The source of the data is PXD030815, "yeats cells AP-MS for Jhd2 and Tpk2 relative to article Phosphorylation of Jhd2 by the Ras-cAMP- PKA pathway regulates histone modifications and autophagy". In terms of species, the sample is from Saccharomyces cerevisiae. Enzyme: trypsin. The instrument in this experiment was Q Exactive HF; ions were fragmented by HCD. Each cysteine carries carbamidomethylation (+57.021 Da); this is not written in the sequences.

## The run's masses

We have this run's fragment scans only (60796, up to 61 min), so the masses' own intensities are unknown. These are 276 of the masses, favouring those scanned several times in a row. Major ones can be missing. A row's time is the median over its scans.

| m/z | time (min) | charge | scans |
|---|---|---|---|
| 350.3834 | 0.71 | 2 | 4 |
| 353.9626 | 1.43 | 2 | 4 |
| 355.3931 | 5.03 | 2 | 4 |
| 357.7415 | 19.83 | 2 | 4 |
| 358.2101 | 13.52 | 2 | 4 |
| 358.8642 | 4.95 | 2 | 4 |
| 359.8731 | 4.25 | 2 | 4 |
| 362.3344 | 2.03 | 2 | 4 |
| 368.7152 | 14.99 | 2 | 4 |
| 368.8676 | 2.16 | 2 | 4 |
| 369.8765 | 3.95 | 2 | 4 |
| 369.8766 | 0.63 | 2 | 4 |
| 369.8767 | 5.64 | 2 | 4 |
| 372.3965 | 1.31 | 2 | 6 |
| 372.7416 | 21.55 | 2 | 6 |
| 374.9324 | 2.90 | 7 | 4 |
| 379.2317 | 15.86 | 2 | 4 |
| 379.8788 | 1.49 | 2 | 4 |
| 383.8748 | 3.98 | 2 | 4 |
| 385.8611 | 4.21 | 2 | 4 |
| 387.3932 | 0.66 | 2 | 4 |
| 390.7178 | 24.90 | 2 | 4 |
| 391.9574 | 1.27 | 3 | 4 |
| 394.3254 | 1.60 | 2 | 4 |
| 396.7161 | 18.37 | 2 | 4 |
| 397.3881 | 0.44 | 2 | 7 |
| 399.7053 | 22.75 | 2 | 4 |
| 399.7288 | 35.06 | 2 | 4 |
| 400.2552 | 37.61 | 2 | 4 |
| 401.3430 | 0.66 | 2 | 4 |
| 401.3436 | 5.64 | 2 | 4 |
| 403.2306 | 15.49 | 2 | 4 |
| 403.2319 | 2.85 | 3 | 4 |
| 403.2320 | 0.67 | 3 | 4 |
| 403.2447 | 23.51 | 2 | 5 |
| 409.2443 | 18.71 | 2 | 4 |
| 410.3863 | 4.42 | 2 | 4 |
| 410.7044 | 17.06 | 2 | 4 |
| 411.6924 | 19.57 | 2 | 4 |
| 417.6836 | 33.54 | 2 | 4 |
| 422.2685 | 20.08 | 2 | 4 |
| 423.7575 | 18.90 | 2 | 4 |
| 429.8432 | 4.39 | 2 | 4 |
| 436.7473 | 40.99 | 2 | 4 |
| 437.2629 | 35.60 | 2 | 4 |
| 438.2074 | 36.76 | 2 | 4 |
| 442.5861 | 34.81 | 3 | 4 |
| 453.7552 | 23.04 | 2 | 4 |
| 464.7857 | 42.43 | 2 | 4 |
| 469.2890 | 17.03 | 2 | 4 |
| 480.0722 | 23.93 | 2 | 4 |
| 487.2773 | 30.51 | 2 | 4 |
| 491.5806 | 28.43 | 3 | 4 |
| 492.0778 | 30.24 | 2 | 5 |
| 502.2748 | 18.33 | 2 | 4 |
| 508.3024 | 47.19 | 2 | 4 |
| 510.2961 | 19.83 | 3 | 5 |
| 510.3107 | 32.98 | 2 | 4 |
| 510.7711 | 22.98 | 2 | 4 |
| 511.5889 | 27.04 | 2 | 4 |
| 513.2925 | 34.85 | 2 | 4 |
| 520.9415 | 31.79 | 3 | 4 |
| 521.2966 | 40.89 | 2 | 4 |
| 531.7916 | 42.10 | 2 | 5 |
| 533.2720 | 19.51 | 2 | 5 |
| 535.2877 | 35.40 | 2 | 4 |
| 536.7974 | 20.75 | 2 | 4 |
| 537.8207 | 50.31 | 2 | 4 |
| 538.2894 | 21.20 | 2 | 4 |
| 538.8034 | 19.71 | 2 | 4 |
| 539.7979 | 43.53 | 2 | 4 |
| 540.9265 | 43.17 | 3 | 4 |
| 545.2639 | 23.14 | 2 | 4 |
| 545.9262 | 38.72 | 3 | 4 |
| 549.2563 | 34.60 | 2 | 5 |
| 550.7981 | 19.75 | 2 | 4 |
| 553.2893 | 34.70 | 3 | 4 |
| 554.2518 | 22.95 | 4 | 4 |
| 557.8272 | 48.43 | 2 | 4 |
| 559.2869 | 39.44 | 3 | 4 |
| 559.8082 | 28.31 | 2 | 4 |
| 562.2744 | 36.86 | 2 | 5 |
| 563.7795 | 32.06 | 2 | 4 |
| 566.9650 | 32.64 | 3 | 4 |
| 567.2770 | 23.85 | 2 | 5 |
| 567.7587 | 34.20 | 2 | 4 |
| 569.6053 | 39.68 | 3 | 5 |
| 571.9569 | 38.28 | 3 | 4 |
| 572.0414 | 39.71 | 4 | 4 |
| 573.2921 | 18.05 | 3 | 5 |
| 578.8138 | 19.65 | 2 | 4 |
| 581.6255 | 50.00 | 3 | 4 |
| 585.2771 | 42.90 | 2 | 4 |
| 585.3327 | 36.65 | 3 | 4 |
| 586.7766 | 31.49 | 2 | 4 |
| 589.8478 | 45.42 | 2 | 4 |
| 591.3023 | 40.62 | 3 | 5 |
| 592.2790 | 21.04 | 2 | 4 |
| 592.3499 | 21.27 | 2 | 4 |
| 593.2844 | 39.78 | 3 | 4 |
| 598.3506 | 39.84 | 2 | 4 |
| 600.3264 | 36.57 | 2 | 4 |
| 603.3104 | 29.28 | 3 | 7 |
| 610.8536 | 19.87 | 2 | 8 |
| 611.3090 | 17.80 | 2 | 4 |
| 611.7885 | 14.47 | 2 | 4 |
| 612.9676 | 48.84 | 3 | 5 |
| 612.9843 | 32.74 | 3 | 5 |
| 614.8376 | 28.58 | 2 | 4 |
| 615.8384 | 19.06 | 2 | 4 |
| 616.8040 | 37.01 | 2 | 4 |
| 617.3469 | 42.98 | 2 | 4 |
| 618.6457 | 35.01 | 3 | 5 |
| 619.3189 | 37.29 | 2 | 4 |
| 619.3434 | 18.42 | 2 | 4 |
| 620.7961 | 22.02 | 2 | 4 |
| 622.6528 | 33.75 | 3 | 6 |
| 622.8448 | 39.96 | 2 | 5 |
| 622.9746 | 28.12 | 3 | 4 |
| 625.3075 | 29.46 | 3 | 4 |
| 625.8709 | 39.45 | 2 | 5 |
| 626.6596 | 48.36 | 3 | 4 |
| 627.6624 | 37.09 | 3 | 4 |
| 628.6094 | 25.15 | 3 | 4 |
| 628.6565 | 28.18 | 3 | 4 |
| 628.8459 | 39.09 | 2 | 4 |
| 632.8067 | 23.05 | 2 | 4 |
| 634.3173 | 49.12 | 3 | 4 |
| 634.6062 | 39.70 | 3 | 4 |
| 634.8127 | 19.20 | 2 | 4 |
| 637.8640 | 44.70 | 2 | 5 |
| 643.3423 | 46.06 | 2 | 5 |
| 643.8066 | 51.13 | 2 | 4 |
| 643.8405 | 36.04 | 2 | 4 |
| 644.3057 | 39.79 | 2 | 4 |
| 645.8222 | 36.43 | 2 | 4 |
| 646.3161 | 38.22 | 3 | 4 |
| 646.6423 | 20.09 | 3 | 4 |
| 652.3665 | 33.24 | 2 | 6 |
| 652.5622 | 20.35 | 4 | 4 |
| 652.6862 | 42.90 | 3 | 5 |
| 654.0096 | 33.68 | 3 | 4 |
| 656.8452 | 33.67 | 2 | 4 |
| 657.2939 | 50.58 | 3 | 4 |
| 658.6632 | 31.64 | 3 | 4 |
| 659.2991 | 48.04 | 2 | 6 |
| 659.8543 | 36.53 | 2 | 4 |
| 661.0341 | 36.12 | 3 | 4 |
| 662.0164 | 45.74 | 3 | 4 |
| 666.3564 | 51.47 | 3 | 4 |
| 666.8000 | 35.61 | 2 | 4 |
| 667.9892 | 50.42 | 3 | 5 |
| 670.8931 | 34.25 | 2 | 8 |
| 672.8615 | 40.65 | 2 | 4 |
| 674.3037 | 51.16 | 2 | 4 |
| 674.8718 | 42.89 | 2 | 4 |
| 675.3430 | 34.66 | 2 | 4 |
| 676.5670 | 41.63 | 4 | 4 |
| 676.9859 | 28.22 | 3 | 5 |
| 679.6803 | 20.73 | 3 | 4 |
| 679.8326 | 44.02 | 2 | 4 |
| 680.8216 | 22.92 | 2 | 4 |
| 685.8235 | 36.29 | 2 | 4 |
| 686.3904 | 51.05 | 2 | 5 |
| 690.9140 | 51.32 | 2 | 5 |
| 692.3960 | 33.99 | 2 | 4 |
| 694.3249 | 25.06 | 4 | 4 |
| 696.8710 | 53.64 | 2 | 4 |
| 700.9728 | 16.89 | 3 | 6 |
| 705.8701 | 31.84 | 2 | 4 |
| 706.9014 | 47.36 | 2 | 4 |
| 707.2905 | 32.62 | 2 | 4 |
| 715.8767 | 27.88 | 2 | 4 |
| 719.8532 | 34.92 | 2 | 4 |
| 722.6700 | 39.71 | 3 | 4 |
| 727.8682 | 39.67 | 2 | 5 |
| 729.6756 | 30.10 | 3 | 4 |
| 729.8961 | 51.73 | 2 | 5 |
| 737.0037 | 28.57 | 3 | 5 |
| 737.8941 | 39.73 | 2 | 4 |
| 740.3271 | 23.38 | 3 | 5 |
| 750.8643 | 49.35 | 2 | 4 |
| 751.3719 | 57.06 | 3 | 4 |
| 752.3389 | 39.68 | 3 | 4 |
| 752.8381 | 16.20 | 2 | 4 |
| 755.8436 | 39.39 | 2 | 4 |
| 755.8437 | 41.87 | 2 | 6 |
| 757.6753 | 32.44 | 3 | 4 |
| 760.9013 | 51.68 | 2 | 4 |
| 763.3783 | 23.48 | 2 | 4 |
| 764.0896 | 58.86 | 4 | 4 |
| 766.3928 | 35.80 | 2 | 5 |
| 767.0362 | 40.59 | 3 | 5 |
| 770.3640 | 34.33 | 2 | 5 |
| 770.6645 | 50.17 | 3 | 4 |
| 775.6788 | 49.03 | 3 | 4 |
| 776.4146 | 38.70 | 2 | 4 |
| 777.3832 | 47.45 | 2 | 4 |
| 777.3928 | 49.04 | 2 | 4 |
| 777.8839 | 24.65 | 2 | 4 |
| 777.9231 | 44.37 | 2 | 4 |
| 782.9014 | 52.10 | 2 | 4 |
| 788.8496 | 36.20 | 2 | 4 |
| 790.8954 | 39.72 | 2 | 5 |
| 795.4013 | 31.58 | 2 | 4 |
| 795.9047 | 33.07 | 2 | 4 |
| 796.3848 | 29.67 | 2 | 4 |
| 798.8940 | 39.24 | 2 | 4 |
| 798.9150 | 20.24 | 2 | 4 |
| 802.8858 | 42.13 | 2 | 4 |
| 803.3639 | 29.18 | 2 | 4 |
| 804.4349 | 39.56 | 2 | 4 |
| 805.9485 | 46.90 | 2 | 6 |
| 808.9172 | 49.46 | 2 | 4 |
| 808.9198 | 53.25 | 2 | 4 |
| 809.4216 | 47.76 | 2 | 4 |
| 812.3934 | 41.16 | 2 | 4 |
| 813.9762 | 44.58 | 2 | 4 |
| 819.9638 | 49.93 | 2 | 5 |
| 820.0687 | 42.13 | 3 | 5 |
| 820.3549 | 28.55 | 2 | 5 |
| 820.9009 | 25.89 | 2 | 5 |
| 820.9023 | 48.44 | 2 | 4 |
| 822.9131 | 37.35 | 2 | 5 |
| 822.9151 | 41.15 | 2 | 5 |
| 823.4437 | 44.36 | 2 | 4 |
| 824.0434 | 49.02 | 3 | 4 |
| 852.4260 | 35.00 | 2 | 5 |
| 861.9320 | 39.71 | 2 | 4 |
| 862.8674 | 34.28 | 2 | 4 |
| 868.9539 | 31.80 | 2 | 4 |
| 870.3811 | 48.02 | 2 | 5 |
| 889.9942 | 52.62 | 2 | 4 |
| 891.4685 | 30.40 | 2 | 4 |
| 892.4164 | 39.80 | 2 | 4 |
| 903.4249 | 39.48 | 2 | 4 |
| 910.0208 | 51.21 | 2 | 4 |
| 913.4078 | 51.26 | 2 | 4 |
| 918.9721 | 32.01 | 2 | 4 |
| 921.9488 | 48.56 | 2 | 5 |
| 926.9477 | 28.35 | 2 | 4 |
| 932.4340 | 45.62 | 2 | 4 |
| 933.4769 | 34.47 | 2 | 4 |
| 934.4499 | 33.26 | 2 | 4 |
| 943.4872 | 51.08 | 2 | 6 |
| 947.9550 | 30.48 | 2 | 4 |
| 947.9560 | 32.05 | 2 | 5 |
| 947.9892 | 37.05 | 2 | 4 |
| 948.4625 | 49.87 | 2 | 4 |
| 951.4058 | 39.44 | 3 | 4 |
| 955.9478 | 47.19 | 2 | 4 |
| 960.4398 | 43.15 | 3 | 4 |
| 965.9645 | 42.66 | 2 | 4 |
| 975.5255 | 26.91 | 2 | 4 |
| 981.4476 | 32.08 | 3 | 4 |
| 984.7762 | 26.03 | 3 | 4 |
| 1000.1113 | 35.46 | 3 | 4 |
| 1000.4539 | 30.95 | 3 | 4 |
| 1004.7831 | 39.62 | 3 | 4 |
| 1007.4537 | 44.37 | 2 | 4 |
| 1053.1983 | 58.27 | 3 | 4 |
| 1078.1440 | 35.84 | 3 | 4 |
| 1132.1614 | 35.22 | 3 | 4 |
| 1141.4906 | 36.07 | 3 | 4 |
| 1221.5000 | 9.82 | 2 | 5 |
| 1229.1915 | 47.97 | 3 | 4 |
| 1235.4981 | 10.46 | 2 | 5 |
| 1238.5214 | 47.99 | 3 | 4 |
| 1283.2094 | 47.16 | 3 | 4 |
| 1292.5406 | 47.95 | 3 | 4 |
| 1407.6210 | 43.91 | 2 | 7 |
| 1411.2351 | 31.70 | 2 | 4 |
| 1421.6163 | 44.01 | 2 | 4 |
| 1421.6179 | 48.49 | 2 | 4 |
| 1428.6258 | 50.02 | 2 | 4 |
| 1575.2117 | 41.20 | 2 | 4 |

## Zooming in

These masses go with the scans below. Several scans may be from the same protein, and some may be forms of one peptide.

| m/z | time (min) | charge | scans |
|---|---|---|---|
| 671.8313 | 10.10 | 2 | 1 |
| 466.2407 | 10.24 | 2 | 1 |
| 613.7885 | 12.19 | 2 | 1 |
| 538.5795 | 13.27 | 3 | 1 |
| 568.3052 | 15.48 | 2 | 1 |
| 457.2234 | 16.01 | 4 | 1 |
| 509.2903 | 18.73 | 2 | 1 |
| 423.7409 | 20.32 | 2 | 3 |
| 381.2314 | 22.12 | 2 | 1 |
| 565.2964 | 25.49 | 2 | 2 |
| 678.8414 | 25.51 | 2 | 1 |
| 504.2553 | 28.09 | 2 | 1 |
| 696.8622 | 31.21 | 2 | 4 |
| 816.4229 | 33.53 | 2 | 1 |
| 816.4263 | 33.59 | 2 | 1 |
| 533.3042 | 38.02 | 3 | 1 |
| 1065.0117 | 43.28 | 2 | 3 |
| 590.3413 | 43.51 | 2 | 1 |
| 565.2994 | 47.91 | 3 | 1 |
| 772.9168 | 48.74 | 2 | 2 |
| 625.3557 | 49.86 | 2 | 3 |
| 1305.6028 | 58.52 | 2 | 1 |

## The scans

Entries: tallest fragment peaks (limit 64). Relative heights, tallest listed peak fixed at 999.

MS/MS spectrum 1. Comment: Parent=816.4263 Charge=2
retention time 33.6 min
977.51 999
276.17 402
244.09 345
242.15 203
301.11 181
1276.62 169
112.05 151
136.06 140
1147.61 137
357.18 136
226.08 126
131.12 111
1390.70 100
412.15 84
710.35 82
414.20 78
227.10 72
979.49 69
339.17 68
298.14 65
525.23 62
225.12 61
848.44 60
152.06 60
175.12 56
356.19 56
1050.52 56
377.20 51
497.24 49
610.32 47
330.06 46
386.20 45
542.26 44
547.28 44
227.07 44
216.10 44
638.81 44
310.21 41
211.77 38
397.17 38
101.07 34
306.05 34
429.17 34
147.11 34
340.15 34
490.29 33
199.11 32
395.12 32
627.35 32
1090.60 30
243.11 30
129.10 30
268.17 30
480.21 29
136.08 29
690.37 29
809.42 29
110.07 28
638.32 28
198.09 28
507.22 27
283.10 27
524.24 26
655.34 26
Suggested sequence: LQNEGIPAVYGVDTR
Confidence in the match: 99%
Alternative assignments: none found
Matched peaks:
  101.07 imm(Q)
  136.08 imm(Y)
  175.12 y(1)
  216.10 int(NE-CO)
  225.12 b(2)-NH3
  226.08 int(NE-H2O)
  242.15 b(2)
  243.11 int(QN)
  244.09 int(NE)
  268.17 int(GIP)
  276.17 y(2)
  283.10 int(NEG-H2O)
  301.11 int(NEG)
  339.17 b(3)-NH3
  356.19 b(3)
  414.20 int(NEGI)
  429.17 int(QNEG)
  524.24 b(5)-H2O
  525.23 b(5)-NH3
  542.26 b(5)
  547.28 y(5)
  627.35 a(6)
  638.32 b(6)-NH3
  655.34 b(6)
  710.35 y(6)
  809.42 y(7)
  977.51 y(9)
  1090.60 y(10)
  1147.61 y(11)
  1390.70 y(13)

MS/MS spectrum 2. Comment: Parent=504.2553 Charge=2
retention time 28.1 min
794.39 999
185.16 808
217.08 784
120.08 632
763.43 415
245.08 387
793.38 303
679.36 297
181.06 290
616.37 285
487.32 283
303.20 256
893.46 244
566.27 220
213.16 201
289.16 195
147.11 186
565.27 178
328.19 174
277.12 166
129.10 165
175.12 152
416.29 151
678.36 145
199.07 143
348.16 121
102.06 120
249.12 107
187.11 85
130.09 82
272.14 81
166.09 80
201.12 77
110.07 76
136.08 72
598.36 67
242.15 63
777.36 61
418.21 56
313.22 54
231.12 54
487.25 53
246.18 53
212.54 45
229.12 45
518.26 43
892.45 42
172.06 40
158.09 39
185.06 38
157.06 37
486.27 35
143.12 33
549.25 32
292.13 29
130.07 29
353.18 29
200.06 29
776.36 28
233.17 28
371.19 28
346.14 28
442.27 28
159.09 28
Suggested sequence: DEFEALGVK
Confidence in the match: 99%
Alternative assignments: none found
Matched peaks:
  102.06 imm(E)
  120.08 imm(F)
  129.10 y(1)-H2O
  130.09 y(1)-NH3
  147.11 y(1)
  217.08 a(2)
  242.15 int(ALG)
  245.08 b(2)
  246.18 y(2)
  303.20 y(3)
  348.16 int(FEA)
  371.19 int(EALG)
  416.29 y(4)
  487.32 y(5)
  598.36 y(6)-H2O
  616.37 y(6)
  763.43 y(7)

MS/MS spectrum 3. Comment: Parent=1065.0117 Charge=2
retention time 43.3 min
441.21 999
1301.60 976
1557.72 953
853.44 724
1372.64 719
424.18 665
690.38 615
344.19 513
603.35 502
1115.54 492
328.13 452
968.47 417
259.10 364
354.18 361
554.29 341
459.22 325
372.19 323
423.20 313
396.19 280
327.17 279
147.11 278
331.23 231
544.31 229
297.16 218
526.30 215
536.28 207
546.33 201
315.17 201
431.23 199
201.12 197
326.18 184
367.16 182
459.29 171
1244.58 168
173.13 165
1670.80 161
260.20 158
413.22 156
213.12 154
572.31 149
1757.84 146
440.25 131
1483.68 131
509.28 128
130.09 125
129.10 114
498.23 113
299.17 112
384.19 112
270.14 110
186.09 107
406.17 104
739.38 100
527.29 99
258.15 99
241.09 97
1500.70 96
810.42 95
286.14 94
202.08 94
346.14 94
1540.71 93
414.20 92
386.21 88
Suggested sequence: GSGGLSIGQAGEFDYSGSQAIK
Confidence in the match: 99%
Alternative assignments: none found
Matched peaks:
  129.10 y(1)-H2O
  130.09 y(1)-NH3
  147.11 y(1)
  173.13 int(LS-CO)
  186.09 int(GQ)
  201.12 int(LS)
  202.08 b(3)
  241.09 b(4)-H2O
  258.15 int(GLS)
  259.10 b(4)
  260.20 y(2)
  299.17 int(IGQ)
  315.17 int(SGGL)
  331.23 y(3)
  344.19 a(5)
  354.18 b(5)-H2O
  372.19 b(5)
  386.21 int(SIGQ)
  441.21 b(6)-H2O
  459.22 b(6)
  459.29 y(4)
  544.31 a(7)
  546.33 y(5)
  554.29 b(7)-H2O
  572.31 b(7)
  603.35 y(6)
  690.38 y(7)
  739.38 b(9)-H2O
  810.42 b(10)-H2O
  853.44 y(8)
  968.47 y(9)
  1115.54 y(10)
  1244.58 y(11)
  1301.60 y(12)
  1372.64 y(13)
  1483.68 y(14)-NH3
  1500.70 y(14)
  1557.72 y(15)
  1670.80 y(16)
  1757.84 y(17)

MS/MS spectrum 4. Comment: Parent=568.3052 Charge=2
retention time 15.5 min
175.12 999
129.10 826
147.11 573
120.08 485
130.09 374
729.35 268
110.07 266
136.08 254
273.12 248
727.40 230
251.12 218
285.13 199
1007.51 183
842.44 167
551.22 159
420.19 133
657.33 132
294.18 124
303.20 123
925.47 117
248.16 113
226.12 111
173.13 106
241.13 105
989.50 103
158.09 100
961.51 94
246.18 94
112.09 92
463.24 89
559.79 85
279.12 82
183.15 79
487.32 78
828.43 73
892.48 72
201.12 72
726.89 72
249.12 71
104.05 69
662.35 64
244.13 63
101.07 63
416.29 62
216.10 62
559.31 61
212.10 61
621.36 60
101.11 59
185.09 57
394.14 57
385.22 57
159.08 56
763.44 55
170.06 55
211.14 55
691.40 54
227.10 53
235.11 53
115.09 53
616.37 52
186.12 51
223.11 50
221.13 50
Against scan 2, this peptide measures about 128.10 Da heavier. Recurring here: that scan's y(1), y(2), y(3), y(4), y(5), y(6) and y(7).
Suggested sequence: KDEFEALGVK
Confidence in the match: 99%
Alternative assignments: none found
Matched peaks:
  101.11 a(1)
  120.08 imm(F)
  129.10 y(1)-H2O
  130.09 y(1)-NH3
  147.11 y(1)
  226.12 b(2)-H2O
  227.10 b(2)-NH3
  244.13 b(2)
  246.18 y(2)
  303.20 y(3)
  416.29 y(4)
  487.32 y(5)
  559.31 prec-H2O++
  559.79 prec-NH3++
  616.37 y(6)
  763.44 y(7)
  892.48 y(8)
  989.50 b(9)
  1007.51 y(9)

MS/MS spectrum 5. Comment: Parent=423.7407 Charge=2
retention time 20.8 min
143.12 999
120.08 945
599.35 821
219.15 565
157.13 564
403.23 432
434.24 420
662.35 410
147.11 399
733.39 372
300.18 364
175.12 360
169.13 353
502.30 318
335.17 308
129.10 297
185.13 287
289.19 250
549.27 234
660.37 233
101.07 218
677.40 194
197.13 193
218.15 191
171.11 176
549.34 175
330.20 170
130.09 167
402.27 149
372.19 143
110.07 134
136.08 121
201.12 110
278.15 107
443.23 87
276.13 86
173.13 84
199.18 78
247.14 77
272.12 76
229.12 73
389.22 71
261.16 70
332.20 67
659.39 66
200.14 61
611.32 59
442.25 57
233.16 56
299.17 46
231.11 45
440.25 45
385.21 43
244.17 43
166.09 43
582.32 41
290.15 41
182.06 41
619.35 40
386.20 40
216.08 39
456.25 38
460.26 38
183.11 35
Suggested sequence: LAIDVGMK
Confidence in the match: 99%
Alternative assignments: none found
Matched peaks:
  129.10 y(1)-H2O
  130.09 y(1)-NH3
  147.11 y(1)
  157.13 a(2)
  185.13 b(2)
  272.12 int(DVG)
  278.15 y(2)
  335.17 y(3)
  434.24 y(4)
  549.27 y(5)
  662.35 y(6)
  733.39 y(7)

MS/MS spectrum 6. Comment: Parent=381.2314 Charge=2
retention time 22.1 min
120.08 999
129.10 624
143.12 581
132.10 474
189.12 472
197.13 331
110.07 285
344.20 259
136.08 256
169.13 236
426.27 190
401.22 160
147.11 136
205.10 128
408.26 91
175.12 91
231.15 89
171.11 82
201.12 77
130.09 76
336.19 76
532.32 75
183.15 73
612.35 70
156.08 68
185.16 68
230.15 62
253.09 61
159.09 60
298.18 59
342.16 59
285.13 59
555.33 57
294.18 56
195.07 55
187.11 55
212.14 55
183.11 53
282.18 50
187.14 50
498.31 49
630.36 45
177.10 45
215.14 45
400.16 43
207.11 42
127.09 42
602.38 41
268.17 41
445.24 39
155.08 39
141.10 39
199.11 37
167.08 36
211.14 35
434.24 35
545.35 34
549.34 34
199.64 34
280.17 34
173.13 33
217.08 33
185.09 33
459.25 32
Suggested sequence: KTPVFGI
Confidence in the match: 90%
Alternative assignments: none found
Matched peaks:
  120.08 imm(F)
  132.10 y(1)
  171.11 y(2)-H2O
  189.12 y(2)
  212.14 b(2)-H2O
  230.15 b(2)
  280.17 int(TPV-H2O)
  298.18 int(TPV)
  336.19 y(3)
  344.20 int(PVF)
  401.22 int(PVFG)
  408.26 b(4)-H2O
  426.27 b(4)
  445.24 int(TPVF)
  555.33 b(5)-H2O
  612.35 b(6)-H2O
  630.36 b(6)

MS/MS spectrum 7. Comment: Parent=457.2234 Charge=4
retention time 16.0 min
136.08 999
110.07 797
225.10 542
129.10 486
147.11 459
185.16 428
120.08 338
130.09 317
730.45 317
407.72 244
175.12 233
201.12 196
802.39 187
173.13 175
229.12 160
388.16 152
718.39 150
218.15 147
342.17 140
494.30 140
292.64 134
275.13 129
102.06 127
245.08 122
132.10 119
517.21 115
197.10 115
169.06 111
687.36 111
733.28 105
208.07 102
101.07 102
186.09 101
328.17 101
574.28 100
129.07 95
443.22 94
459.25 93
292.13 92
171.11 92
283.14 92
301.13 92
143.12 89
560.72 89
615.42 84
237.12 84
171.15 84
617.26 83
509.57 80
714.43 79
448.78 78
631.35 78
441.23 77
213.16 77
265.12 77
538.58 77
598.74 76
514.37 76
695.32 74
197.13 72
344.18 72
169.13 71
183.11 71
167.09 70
Suggested sequence: VISHYTDEYSHYLAK
Confidence in the match: 99%
Alternative assignments: none found
Matched peaks:
  102.06 imm(E)
  110.07 imm(H)
  129.10 y(1)-H2O
  130.09 y(1)-NH3
  136.08 imm(Y)
  147.11 y(1)
  185.16 a(2)
  201.12 y(2)-NH3
  213.16 b(2)
  218.15 y(2)
  388.16 int(SHY)
  441.23 y(7)++
  494.30 y(4)
  509.57 y(12)+++
  517.21 int(HYTD)
  538.58 y(13)+++
  631.35 y(5)
  695.32 y(11)++
  718.39 y(6)

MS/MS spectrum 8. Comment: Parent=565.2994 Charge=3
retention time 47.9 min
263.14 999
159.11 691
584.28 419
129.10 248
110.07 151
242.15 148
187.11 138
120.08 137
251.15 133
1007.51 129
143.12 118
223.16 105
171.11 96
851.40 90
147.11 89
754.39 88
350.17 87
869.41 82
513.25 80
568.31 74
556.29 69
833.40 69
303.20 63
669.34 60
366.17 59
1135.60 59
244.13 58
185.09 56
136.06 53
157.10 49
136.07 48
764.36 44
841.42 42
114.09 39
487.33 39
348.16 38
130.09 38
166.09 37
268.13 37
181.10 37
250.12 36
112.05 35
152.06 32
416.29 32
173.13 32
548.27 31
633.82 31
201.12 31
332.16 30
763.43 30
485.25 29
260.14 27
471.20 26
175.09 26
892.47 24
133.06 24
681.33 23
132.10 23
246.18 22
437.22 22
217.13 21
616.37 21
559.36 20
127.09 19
Relative to scan 4, the neutral mass is about 558.28 Da heavier. Shared peaks include scan 4's y(2), y(3), y(4), y(5), y(6), y(7), y(8) and y(9).
Suggested sequence: SVGIAMKDEFEALGVK
Confidence in the match: 99%
Alternative assignments: none found
Matched peaks:
  120.08 imm(F)
  129.10 y(1)-H2O
  130.09 y(1)-NH3
  147.11 y(1)
  159.11 a(2)
  187.11 b(2)
  242.15 int(GIA)
  244.13 b(3)
  246.18 y(2)
  303.20 y(3)
  416.29 y(4)
  487.33 y(5)
  568.31 y(10)++
  616.37 y(6)
  633.82 y(11)++
  669.34 y(12)++
  754.39 y(14)++
  763.43 y(7)
  892.47 y(8)
  1007.51 y(9)
  1135.60 y(10)

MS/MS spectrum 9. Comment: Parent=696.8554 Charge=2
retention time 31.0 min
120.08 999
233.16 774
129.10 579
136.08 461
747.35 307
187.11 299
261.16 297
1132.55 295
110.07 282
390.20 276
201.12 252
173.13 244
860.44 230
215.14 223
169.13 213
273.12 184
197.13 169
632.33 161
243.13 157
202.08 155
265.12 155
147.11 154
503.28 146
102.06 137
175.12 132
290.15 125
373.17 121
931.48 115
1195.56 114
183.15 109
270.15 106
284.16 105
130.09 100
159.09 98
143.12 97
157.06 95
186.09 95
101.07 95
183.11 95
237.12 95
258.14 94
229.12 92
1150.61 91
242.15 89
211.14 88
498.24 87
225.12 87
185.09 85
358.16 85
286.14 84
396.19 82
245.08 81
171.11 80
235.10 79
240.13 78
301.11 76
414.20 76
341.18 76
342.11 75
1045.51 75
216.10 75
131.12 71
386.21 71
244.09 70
Suggested sequence: LFSNAIDEINEK
Confidence in the match: 99%
Alternative assignments: none found
Matched peaks:
  102.06 imm(E)
  120.08 imm(F)
  129.10 y(1)-H2O
  130.09 y(1)-NH3
  147.11 y(1)
  233.16 a(2)
  258.14 y(2)-H2O
  261.16 b(2)
  273.12 int(SNA)
  358.16 int(IDE)
  373.17 y(3)-NH3
  386.21 int(SNAI)
  390.20 y(3)
  414.20 int(NAID)
  503.28 y(4)
  632.33 y(5)
  747.35 y(6)
  860.44 y(7)
  931.48 y(8)
  1045.51 y(9)
  1132.55 y(10)

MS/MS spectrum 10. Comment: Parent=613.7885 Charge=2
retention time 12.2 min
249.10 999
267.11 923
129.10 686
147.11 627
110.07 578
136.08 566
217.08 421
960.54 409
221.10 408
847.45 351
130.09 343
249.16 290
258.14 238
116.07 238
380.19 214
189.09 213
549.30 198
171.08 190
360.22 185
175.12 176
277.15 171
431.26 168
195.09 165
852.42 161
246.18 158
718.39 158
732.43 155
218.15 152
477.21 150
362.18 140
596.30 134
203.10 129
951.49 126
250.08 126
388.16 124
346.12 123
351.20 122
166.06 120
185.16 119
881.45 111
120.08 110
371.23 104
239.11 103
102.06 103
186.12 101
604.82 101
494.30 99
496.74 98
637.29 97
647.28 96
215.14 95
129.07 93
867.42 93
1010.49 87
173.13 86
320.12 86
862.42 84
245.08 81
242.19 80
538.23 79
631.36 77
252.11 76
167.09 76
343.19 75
Against scan 7, this peptide measures about 599.30 Da lighter. Shared peaks include that scan's y(1), y(2), y(4), y(5) and y(6).
Suggested sequence: TDEYSHYLAK
Confidence in the match: 99%
Alternative assignments: none found
Matched peaks:
  102.06 imm(E)
  110.07 imm(H)
  129.10 y(1)-H2O
  130.09 y(1)-NH3
  136.08 imm(Y)
  147.11 y(1)
  189.09 a(2)
  217.08 b(2)
  218.15 y(2)
  346.12 b(3)
  388.16 int(YSH)
  494.30 y(4)
  496.74 y(8)-H2O++
  631.36 y(5)
  718.39 y(6)
  881.45 y(7)
  1010.49 y(8)

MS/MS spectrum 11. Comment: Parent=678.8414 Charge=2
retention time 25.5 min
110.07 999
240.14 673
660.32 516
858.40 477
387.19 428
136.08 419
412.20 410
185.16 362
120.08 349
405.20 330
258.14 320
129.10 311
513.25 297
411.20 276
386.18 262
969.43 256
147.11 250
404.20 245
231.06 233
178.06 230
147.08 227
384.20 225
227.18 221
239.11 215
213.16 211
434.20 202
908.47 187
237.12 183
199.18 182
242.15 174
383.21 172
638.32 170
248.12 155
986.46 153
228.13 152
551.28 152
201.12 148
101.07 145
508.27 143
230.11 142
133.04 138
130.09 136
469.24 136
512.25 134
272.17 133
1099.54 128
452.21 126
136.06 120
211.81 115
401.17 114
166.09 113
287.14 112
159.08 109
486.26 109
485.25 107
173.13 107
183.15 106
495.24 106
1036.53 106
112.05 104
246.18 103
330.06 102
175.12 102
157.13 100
Suggested sequence: GTVLQGYSFGAEK
Confidence in the match: 99%
Alternative assignments: none found
Matched peaks:
  101.07 imm(Q)
  120.08 imm(F)
  129.10 y(1)-H2O
  130.09 y(1)-NH3
  136.08 imm(Y)
  147.11 y(1)
  159.08 b(2)
  240.14 b(3)-H2O
  258.14 b(3)
  387.19 y(4)-NH3
  551.28 y(5)
  638.32 y(6)
  858.40 y(8)
  969.43 y(9)-NH3
  986.46 y(9)
  1099.54 y(10)

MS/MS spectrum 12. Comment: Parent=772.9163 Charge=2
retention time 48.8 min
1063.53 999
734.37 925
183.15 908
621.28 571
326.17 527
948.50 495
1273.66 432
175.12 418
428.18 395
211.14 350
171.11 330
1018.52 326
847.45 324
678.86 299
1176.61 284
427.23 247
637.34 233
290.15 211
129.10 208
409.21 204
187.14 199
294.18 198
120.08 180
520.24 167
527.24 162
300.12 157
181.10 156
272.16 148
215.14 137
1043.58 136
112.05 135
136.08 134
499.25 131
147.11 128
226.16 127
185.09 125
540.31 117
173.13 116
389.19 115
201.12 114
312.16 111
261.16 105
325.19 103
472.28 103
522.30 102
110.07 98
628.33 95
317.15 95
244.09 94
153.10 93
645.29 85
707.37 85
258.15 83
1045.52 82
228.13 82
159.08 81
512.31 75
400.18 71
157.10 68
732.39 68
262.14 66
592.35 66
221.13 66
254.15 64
Suggested sequence: LGTPIDTIITTEDR
Confidence in the match: 90%
Alternative assignments: none found
Matched peaks:
  153.10 b(2)-H2O
  159.08 int(GT)
  171.11 b(2)
  175.12 y(1)
  183.15 int(PI-CO)
  187.14 int(TI-CO)
  211.14 int(PI)
  215.14 int(TI)
  254.15 b(3)-H2O
  272.16 b(3)
  290.15 y(2)
  326.17 int(PID)
  520.24 y(4)
  540.31 int(PIDTI)
  621.28 y(5)
  628.33 y(11)-H2O++
  637.34 y(11)++
  678.86 y(12)-H2O++
  734.37 y(6)
  847.45 y(7)
  948.50 y(8)
  1045.52 y(9)-H2O
  1063.53 y(9)
  1176.61 y(10)
  1273.66 y(11)

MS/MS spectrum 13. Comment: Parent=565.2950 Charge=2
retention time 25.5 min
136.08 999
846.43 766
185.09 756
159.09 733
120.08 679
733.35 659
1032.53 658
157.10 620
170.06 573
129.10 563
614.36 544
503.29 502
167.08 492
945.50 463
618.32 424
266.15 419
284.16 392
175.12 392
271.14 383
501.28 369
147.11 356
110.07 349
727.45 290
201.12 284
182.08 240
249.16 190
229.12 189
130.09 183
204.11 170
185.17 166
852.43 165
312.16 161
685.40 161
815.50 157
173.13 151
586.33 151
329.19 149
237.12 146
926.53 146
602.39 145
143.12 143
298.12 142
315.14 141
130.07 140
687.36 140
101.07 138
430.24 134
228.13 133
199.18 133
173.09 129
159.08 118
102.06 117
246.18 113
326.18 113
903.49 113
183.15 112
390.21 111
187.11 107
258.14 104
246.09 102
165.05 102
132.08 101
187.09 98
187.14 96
Suggested sequence: PSVLDDLSQR
Confidence in the match: 99%
Alternative assignments: none found
Matched peaks:
  101.07 imm(Q)
  157.10 a(2)
  167.08 b(2)-H2O
  175.12 y(1)
  185.09 b(2)
  266.15 b(3)-H2O
  284.16 b(3)
  390.21 y(3)
  503.29 y(4)
  618.32 y(5)
  733.35 y(6)
  846.43 y(7)
  945.50 y(8)
  1032.53 y(9)

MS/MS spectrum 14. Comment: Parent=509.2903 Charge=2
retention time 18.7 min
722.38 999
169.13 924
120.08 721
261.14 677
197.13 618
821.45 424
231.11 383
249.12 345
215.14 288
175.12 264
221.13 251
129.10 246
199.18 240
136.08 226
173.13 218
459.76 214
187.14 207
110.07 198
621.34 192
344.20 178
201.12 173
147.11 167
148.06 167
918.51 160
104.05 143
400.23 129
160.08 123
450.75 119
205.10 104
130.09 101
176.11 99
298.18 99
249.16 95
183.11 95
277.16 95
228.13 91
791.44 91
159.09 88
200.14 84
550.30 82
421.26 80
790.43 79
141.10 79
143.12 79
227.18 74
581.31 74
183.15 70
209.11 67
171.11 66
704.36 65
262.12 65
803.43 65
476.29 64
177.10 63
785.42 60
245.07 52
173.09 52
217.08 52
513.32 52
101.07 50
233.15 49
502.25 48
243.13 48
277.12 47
Suggested sequence: VPVTAEFVR
Confidence in the match: 99%
Alternative assignments: none found
Matched peaks:
  120.08 imm(F)
  169.13 a(2)
  173.09 int(TA)
  173.13 int(VT-CO)
  175.12 y(1)
  183.11 int(VT-H2O)
  197.13 b(2)
  201.12 int(VT)
  249.12 int(EF-CO)
  277.12 int(EF)
  298.18 int(PVT)
  421.26 y(3)
  450.75 y(8)-H2O++
  459.76 y(8)++
  550.30 y(4)
  621.34 y(5)
  722.38 y(6)
  821.45 y(7)
  918.51 y(8)

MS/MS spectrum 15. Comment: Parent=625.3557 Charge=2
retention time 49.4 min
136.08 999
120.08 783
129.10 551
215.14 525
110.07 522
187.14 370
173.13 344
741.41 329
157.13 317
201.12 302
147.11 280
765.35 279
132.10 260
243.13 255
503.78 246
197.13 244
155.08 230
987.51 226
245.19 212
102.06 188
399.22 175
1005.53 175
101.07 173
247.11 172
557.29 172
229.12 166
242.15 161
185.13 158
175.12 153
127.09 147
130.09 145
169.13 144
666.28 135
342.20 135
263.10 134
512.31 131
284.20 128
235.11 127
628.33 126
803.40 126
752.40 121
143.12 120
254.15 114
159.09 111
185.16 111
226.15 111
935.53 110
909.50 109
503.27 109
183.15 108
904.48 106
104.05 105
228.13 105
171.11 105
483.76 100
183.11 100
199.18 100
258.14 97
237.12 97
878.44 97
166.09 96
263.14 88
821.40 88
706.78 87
Suggested sequence: ALKEEGIYTIL
Confidence in the match: 99%
Alternative assignments: none found
Matched peaks:
  102.06 imm(E)
  132.10 y(1)
  136.08 imm(Y)
  157.13 a(2)
  185.13 b(2)
  245.19 y(2)
  503.27 b(9)++
  628.33 b(6)
  741.41 b(7)
  904.48 b(8)
  987.51 b(9)-H2O
  1005.53 b(9)

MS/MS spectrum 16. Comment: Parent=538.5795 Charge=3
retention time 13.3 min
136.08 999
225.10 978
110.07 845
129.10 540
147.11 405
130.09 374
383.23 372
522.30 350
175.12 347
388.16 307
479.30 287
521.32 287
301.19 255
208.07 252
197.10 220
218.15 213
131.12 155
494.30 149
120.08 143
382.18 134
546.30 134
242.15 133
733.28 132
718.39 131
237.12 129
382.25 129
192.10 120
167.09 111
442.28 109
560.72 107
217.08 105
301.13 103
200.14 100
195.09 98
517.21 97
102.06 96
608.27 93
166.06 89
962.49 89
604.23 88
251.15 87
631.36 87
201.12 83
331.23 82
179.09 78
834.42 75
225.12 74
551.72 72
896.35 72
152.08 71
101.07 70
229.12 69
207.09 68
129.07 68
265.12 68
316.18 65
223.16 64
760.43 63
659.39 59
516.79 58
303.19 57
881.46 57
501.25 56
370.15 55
Against scan 7, the neutral mass is about 212.15 Da lighter. The peaks in common include scan 7's y(1), y(2), y(4), y(5) and y(6).
Suggested sequence: SHYTDEYSHYLAK
Confidence in the match: 99%
Alternative assignments: none found
Matched peaks:
  102.06 imm(E)
  110.07 imm(H)
  129.10 y(1)-H2O
  130.09 y(1)-NH3
  136.08 imm(Y)
  147.11 y(1)
  197.10 a(2)
  200.14 y(2)-H2O
  201.12 y(2)-NH3
  207.09 b(2)-H2O
  217.08 int(TD)
  218.15 y(2)
  225.10 b(2)
  237.12 int(YT-CO)
  265.12 int(YT)
  301.13 int(HY)
  316.18 y(5)++
  331.23 y(3)
  370.15 b(3)-H2O
  388.16 b(3)
  494.30 y(4)
  501.25 int(SHYL)
  517.21 int(HYTD)
  551.72 b(9)-H2O++
  560.72 b(9)++
  604.23 b(5)
  631.36 y(5)
  718.39 y(6)
  733.28 b(6)
  881.46 y(7)
  896.35 b(7)

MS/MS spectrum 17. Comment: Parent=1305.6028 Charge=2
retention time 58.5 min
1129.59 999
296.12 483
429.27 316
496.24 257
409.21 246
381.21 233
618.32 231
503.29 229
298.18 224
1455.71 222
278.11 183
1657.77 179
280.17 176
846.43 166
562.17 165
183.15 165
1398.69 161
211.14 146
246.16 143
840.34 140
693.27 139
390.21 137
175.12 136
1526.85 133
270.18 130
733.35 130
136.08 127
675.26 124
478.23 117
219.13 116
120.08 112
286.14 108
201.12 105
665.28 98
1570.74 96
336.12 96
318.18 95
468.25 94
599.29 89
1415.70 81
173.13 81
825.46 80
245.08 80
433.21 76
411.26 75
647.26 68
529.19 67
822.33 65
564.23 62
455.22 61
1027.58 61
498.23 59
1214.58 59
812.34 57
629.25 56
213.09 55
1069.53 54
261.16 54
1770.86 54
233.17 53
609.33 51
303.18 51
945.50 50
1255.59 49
Compared with scan 13, this peptide measures about 1480.62 Da heavier. The peaks in common include scan 13's y(1), y(3), y(4), y(5), y(6), y(7) and y(8).
Suggested sequence: EDYDGLFISN[Deamidated]GPGDPSVLDDLSQR
Confidence in the match: 90%
Alternative assignments: none found
Matched peaks:
  120.08 imm(F)
  136.08 imm(Y)
  173.13 int(IS-CO)
  175.12 y(1)
  201.12 int(IS)
  213.09 int(DP)
  233.17 int(LF-CO)
  245.08 b(2)
  261.16 int(LF)
  286.14 int(DGL)
  303.18 y(2)
  318.18 int(GLF)
  336.12 int(YDG)
  390.21 y(3)
  433.21 int(DGLF)
  503.29 y(4)
  562.17 b(5)-H2O
  618.32 y(5)
  665.28 a(6)
  675.26 b(6)-H2O
  693.27 b(6)
  733.35 y(6)
  812.34 a(7)
  822.33 b(7)-H2O
  840.34 b(7)
  846.43 y(7)
  945.50 y(8)
  1129.59 y(10)
  1398.69 y(13)
  1455.71 y(14)
  1570.74 y(15)
  1657.77 y(16)
  1770.86 y(17)

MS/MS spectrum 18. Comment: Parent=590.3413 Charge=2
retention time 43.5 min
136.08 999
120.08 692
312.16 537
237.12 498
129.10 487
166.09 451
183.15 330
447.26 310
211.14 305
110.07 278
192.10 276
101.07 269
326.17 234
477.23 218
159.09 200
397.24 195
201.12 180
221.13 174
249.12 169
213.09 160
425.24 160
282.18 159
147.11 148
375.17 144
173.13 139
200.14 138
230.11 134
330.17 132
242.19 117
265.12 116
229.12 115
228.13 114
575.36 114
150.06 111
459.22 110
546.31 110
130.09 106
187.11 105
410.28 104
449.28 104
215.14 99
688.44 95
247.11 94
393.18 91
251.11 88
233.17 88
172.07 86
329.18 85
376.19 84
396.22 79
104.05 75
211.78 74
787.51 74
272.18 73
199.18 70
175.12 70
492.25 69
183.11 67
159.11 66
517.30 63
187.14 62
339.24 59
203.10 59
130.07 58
Suggested sequence: YTQVLKPIAF
Confidence in the match: 99%
Alternative assignments: none found
Matched peaks:
  101.07 imm(Q)
  120.08 imm(F)
  136.08 imm(Y)
  166.09 y(1)
  237.12 y(2)
  247.11 b(2)-H2O
  265.12 b(2)
  282.18 int(PIA)
  329.18 int(TQV)
  339.24 int(LKP)
  375.17 b(3)-H2O
  393.18 b(3)
  410.28 int(KPIA)
  447.26 y(4)
  492.25 b(4)
  575.36 y(5)
  688.44 y(6)
  787.51 y(7)

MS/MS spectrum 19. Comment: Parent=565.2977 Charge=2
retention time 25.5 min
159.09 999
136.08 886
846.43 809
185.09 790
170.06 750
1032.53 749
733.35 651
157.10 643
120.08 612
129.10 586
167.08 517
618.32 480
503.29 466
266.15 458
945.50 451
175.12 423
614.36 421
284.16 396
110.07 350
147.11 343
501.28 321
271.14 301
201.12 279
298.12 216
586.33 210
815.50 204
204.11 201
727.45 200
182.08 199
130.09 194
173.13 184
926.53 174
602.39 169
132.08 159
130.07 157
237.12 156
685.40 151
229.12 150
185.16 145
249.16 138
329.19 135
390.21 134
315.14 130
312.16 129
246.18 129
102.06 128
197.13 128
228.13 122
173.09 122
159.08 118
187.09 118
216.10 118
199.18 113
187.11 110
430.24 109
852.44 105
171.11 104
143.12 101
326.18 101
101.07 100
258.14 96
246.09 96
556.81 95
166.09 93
The same precursor as scan 13 and at about the same time. The peaks in common include that scan's y(1), y(3), y(4), y(5), y(6), y(7), y(8) and y(9).
Suggested sequence: PSVLDDLSQR
Confidence in the match: 99%
Alternative assignments: none found
Matched peaks:
  101.07 imm(Q)
  157.10 a(2)
  167.08 b(2)-H2O
  175.12 y(1)
  185.09 b(2)
  266.15 b(3)-H2O
  284.16 b(3)
  390.21 y(3)
  503.29 y(4)
  618.32 y(5)
  733.35 y(6)
  846.43 y(7)
  945.50 y(8)
  1032.53 y(9)

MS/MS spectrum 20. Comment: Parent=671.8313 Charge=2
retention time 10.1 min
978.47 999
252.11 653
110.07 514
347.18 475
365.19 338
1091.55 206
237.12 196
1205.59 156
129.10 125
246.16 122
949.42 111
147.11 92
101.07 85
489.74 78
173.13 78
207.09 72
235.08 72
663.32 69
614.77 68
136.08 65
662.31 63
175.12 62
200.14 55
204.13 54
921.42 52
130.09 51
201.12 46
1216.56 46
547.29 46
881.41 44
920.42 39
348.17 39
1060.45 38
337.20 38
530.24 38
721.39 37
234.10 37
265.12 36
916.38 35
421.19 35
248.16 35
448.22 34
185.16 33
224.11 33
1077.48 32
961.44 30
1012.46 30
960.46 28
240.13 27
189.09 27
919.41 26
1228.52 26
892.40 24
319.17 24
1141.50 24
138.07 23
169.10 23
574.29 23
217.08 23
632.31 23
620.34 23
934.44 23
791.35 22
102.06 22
Suggested sequence: HNIPCTSTISGR
Confidence in the match: 99%
Alternative assignments: none found
Matched peaks:
  110.07 imm(H)
  173.13 int(IS-CO)
  175.12 y(1)
  189.09 int(TS)
  201.12 int(IS)
  224.11 a(2)
  234.10 b(2)-H2O
  235.08 b(2)-NH3
  252.11 b(2)
  319.17 y(3)
  337.20 a(3)
  347.18 b(3)-H2O
  365.19 b(3)
  489.74 y(9)++
  620.34 y(6)
  663.32 prec-NH3++
  721.39 y(7)
  881.41 y(8)
  960.46 y(9)-H2O
  961.44 y(9)-NH3
  978.47 y(9)
  1091.55 y(10)
  1205.59 y(11)

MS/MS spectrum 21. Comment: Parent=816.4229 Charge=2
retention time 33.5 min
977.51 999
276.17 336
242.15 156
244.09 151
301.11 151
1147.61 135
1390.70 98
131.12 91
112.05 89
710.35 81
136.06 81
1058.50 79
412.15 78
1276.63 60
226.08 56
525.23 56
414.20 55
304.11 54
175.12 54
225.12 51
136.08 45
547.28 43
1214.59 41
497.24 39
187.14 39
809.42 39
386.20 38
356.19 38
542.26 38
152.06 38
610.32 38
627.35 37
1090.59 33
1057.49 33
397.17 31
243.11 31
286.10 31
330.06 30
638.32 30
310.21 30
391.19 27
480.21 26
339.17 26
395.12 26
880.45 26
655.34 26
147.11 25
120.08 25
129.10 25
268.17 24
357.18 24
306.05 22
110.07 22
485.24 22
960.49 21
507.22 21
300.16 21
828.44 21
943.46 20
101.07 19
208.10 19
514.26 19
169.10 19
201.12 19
The same precursor as scan 1 and at about the same time. Shared peaks include scan 1's y(2), y(5), y(6), y(7), y(9), y(10), y(11) and y(13).
Suggested sequence: LQNEGIPAVYGVDTR
Confidence in the match: 99%
Alternative assignments: none found
Matched peaks:
  101.07 imm(Q)
  136.08 imm(Y)
  169.10 int(PA)
  175.12 y(1)
  225.12 b(2)-NH3
  226.08 int(NE-H2O)
  242.15 b(2)
  243.11 int(QN)
  244.09 int(NE)
  268.17 int(GIP)
  276.17 y(2)
  300.16 int(EGI)
  301.11 int(NEG)
  339.17 b(3)-NH3
  356.19 b(3)
  391.19 y(3)
  414.20 int(NEGI)
  485.24 b(4)
  514.26 a(5)
  525.23 b(5)-NH3
  542.26 b(5)
  547.28 y(5)
  627.35 a(6)
  638.32 b(6)-NH3
  655.34 b(6)
  710.35 y(6)
  809.42 y(7)
  880.45 y(8)
  977.51 y(9)
  1090.59 y(10)
  1147.61 y(11)
  1390.70 y(13)

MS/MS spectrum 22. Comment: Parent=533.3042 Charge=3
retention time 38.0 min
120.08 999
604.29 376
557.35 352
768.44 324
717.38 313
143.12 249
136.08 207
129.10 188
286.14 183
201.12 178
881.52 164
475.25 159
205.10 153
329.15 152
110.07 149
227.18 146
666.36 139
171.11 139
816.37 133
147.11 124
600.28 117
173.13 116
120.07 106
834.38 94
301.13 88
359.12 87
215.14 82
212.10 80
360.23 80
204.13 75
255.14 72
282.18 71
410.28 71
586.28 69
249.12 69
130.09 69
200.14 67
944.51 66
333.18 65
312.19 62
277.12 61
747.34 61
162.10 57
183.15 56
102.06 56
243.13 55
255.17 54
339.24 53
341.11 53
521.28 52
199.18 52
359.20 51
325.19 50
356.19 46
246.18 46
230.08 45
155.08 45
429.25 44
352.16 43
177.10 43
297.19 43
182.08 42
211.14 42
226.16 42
Suggested sequence: KPIAFPGGLLEDNVK
Confidence in the match: 99%
Alternative assignments: none found
Matched peaks:
  102.06 imm(E)
  120.08 imm(F)
  129.10 y(1)-H2O
  130.09 y(1)-NH3
  143.12 int(GL-CO)
  147.11 y(1)
  155.08 int(PG)
  171.11 int(GL)
  183.15 int(PI-CO)
  199.18 int(LL-CO)
  211.14 int(PI)
  212.10 int(PGG)
  215.14 int(LE-CO)
  226.16 b(2)
  227.18 int(LL)
  230.08 int(DN)
  243.13 int(LE)
  246.18 y(2)
  282.18 int(PIA)
  325.19 int(PGGL)
  329.15 int(DNV)
  339.24 b(3)
  341.11 int(EDN-H2O)
  359.12 int(EDN)
  359.20 y(6)++
  360.23 y(3)
  410.28 b(4)
  429.25 int(PIAF)
  475.25 y(4)
  521.28 y(10)++
  557.35 b(5)
  586.28 y(5)-H2O
  604.29 y(5)
  717.38 y(6)
  768.44 b(8)
  881.52 b(9)
  944.51 y(9)

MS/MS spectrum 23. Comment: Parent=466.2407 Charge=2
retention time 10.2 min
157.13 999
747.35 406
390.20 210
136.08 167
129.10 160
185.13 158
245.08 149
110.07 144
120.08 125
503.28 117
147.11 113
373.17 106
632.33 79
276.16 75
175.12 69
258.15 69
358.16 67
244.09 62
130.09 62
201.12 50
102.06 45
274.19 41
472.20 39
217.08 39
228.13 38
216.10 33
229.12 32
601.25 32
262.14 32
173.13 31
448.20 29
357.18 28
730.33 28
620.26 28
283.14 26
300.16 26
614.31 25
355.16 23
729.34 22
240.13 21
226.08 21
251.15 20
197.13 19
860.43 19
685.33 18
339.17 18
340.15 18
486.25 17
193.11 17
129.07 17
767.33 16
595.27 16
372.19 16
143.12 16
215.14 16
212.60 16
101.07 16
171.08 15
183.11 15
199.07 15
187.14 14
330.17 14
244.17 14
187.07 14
Compared with scan 9, the neutral mass is about 461.23 Da lighter. The peaks in common include that scan's y(1), y(3), y(4), y(5), y(6) and y(7).
Suggested sequence: AIDEINEK
Confidence in the match: 99%
Alternative assignments: none found
Matched peaks:
  102.06 imm(E)
  129.10 y(1)-H2O
  130.09 y(1)-NH3
  147.11 y(1)
  157.13 a(2)
  185.13 b(2)
  201.12 int(ID-CO)
  216.10 int(NE-CO)
  217.08 int(DE-CO)
  226.08 int(NE-H2O)
  228.13 int(IN)
  229.12 int(ID)
  244.09 int(NE)
  245.08 int(DE)
  258.15 y(2)-H2O
  276.16 y(2)
  300.16 b(3)
  339.17 int(EIN-H2O)
  340.15 int(IDE-H2O)
  357.18 int(EIN)
  358.16 int(IDE)
  372.19 y(3)-H2O
  373.17 y(3)-NH3
  390.20 y(3)
  472.20 int(DEIN)
  486.25 y(4)-NH3
  503.28 y(4)
  632.33 y(5)
  729.34 y(6)-H2O
  730.33 y(6)-NH3
  747.35 y(6)
  860.43 y(7)

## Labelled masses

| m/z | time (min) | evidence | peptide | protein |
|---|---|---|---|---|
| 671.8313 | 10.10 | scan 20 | HNIPCTSTISGR | URA2 |
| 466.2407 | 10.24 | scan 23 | AIDEINEK | URA2 |
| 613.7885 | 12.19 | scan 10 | TDEYSHYLAK | URA2 |
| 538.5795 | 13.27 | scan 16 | SHYTDEYSHYLAK | URA2 |
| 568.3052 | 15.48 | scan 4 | KDEFEALGVK | URA2 |
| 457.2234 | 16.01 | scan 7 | VISHYTDEYSHYLAK | URA2 |
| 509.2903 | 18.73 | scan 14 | VPVTAEFVR | URA2 |
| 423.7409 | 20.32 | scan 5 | LAIDVGMK | URA2 |
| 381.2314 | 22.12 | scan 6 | KTPVFGI | URA2 |
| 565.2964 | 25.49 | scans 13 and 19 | PSVLDDLSQR | URA2 |
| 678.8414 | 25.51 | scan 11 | GTVLQGYSFGAEK | URA2 |
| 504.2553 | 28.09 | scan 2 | DEFEALGVK | URA2 |
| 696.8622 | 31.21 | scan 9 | LFSNAIDEINEK | URA2 |
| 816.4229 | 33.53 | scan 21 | LQNEGIPAVYGVDTR | URA2 |
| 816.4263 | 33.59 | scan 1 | LQNEGIPAVYGVDTR | URA2 |
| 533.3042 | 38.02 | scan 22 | KPIAFPGGLLEDNVK | URA2 |
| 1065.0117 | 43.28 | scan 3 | GSGGLSIGQAGEFDYSGSQAIK | URA2 (or a close relative) |
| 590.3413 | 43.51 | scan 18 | YTQVLKPIAF | URA2 |
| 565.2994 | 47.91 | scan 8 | SVGIAMKDEFEALGVK | URA2 |
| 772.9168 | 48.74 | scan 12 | LGTPIDTIITTEDR | URA2 |
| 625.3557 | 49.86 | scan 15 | ALKEEGIYTIL | URA2 |
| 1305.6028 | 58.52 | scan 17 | EDYDGLFISN[Deamidated]GPGDPSVLDDLSQR | URA2 |

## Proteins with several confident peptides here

- Scans 1, 2, 3, 4, 5, 6, 7, 8, 9, 10, 11, 12, 13, 14, 15, 16, 17, 18, 19, 20, 21, 22 and 23: 21 peptides of Multifunctional protein URA2 (URA2, P07259). These scans cover residues 29-41, 110-124, 131-145, 230-237, 263-286, 295-301, 326-337, 412-431, 445-477, 498-506, 528-543, 545-558 and 560-571 of its 2214 residues. 1 of the peptides could also come from a close relative.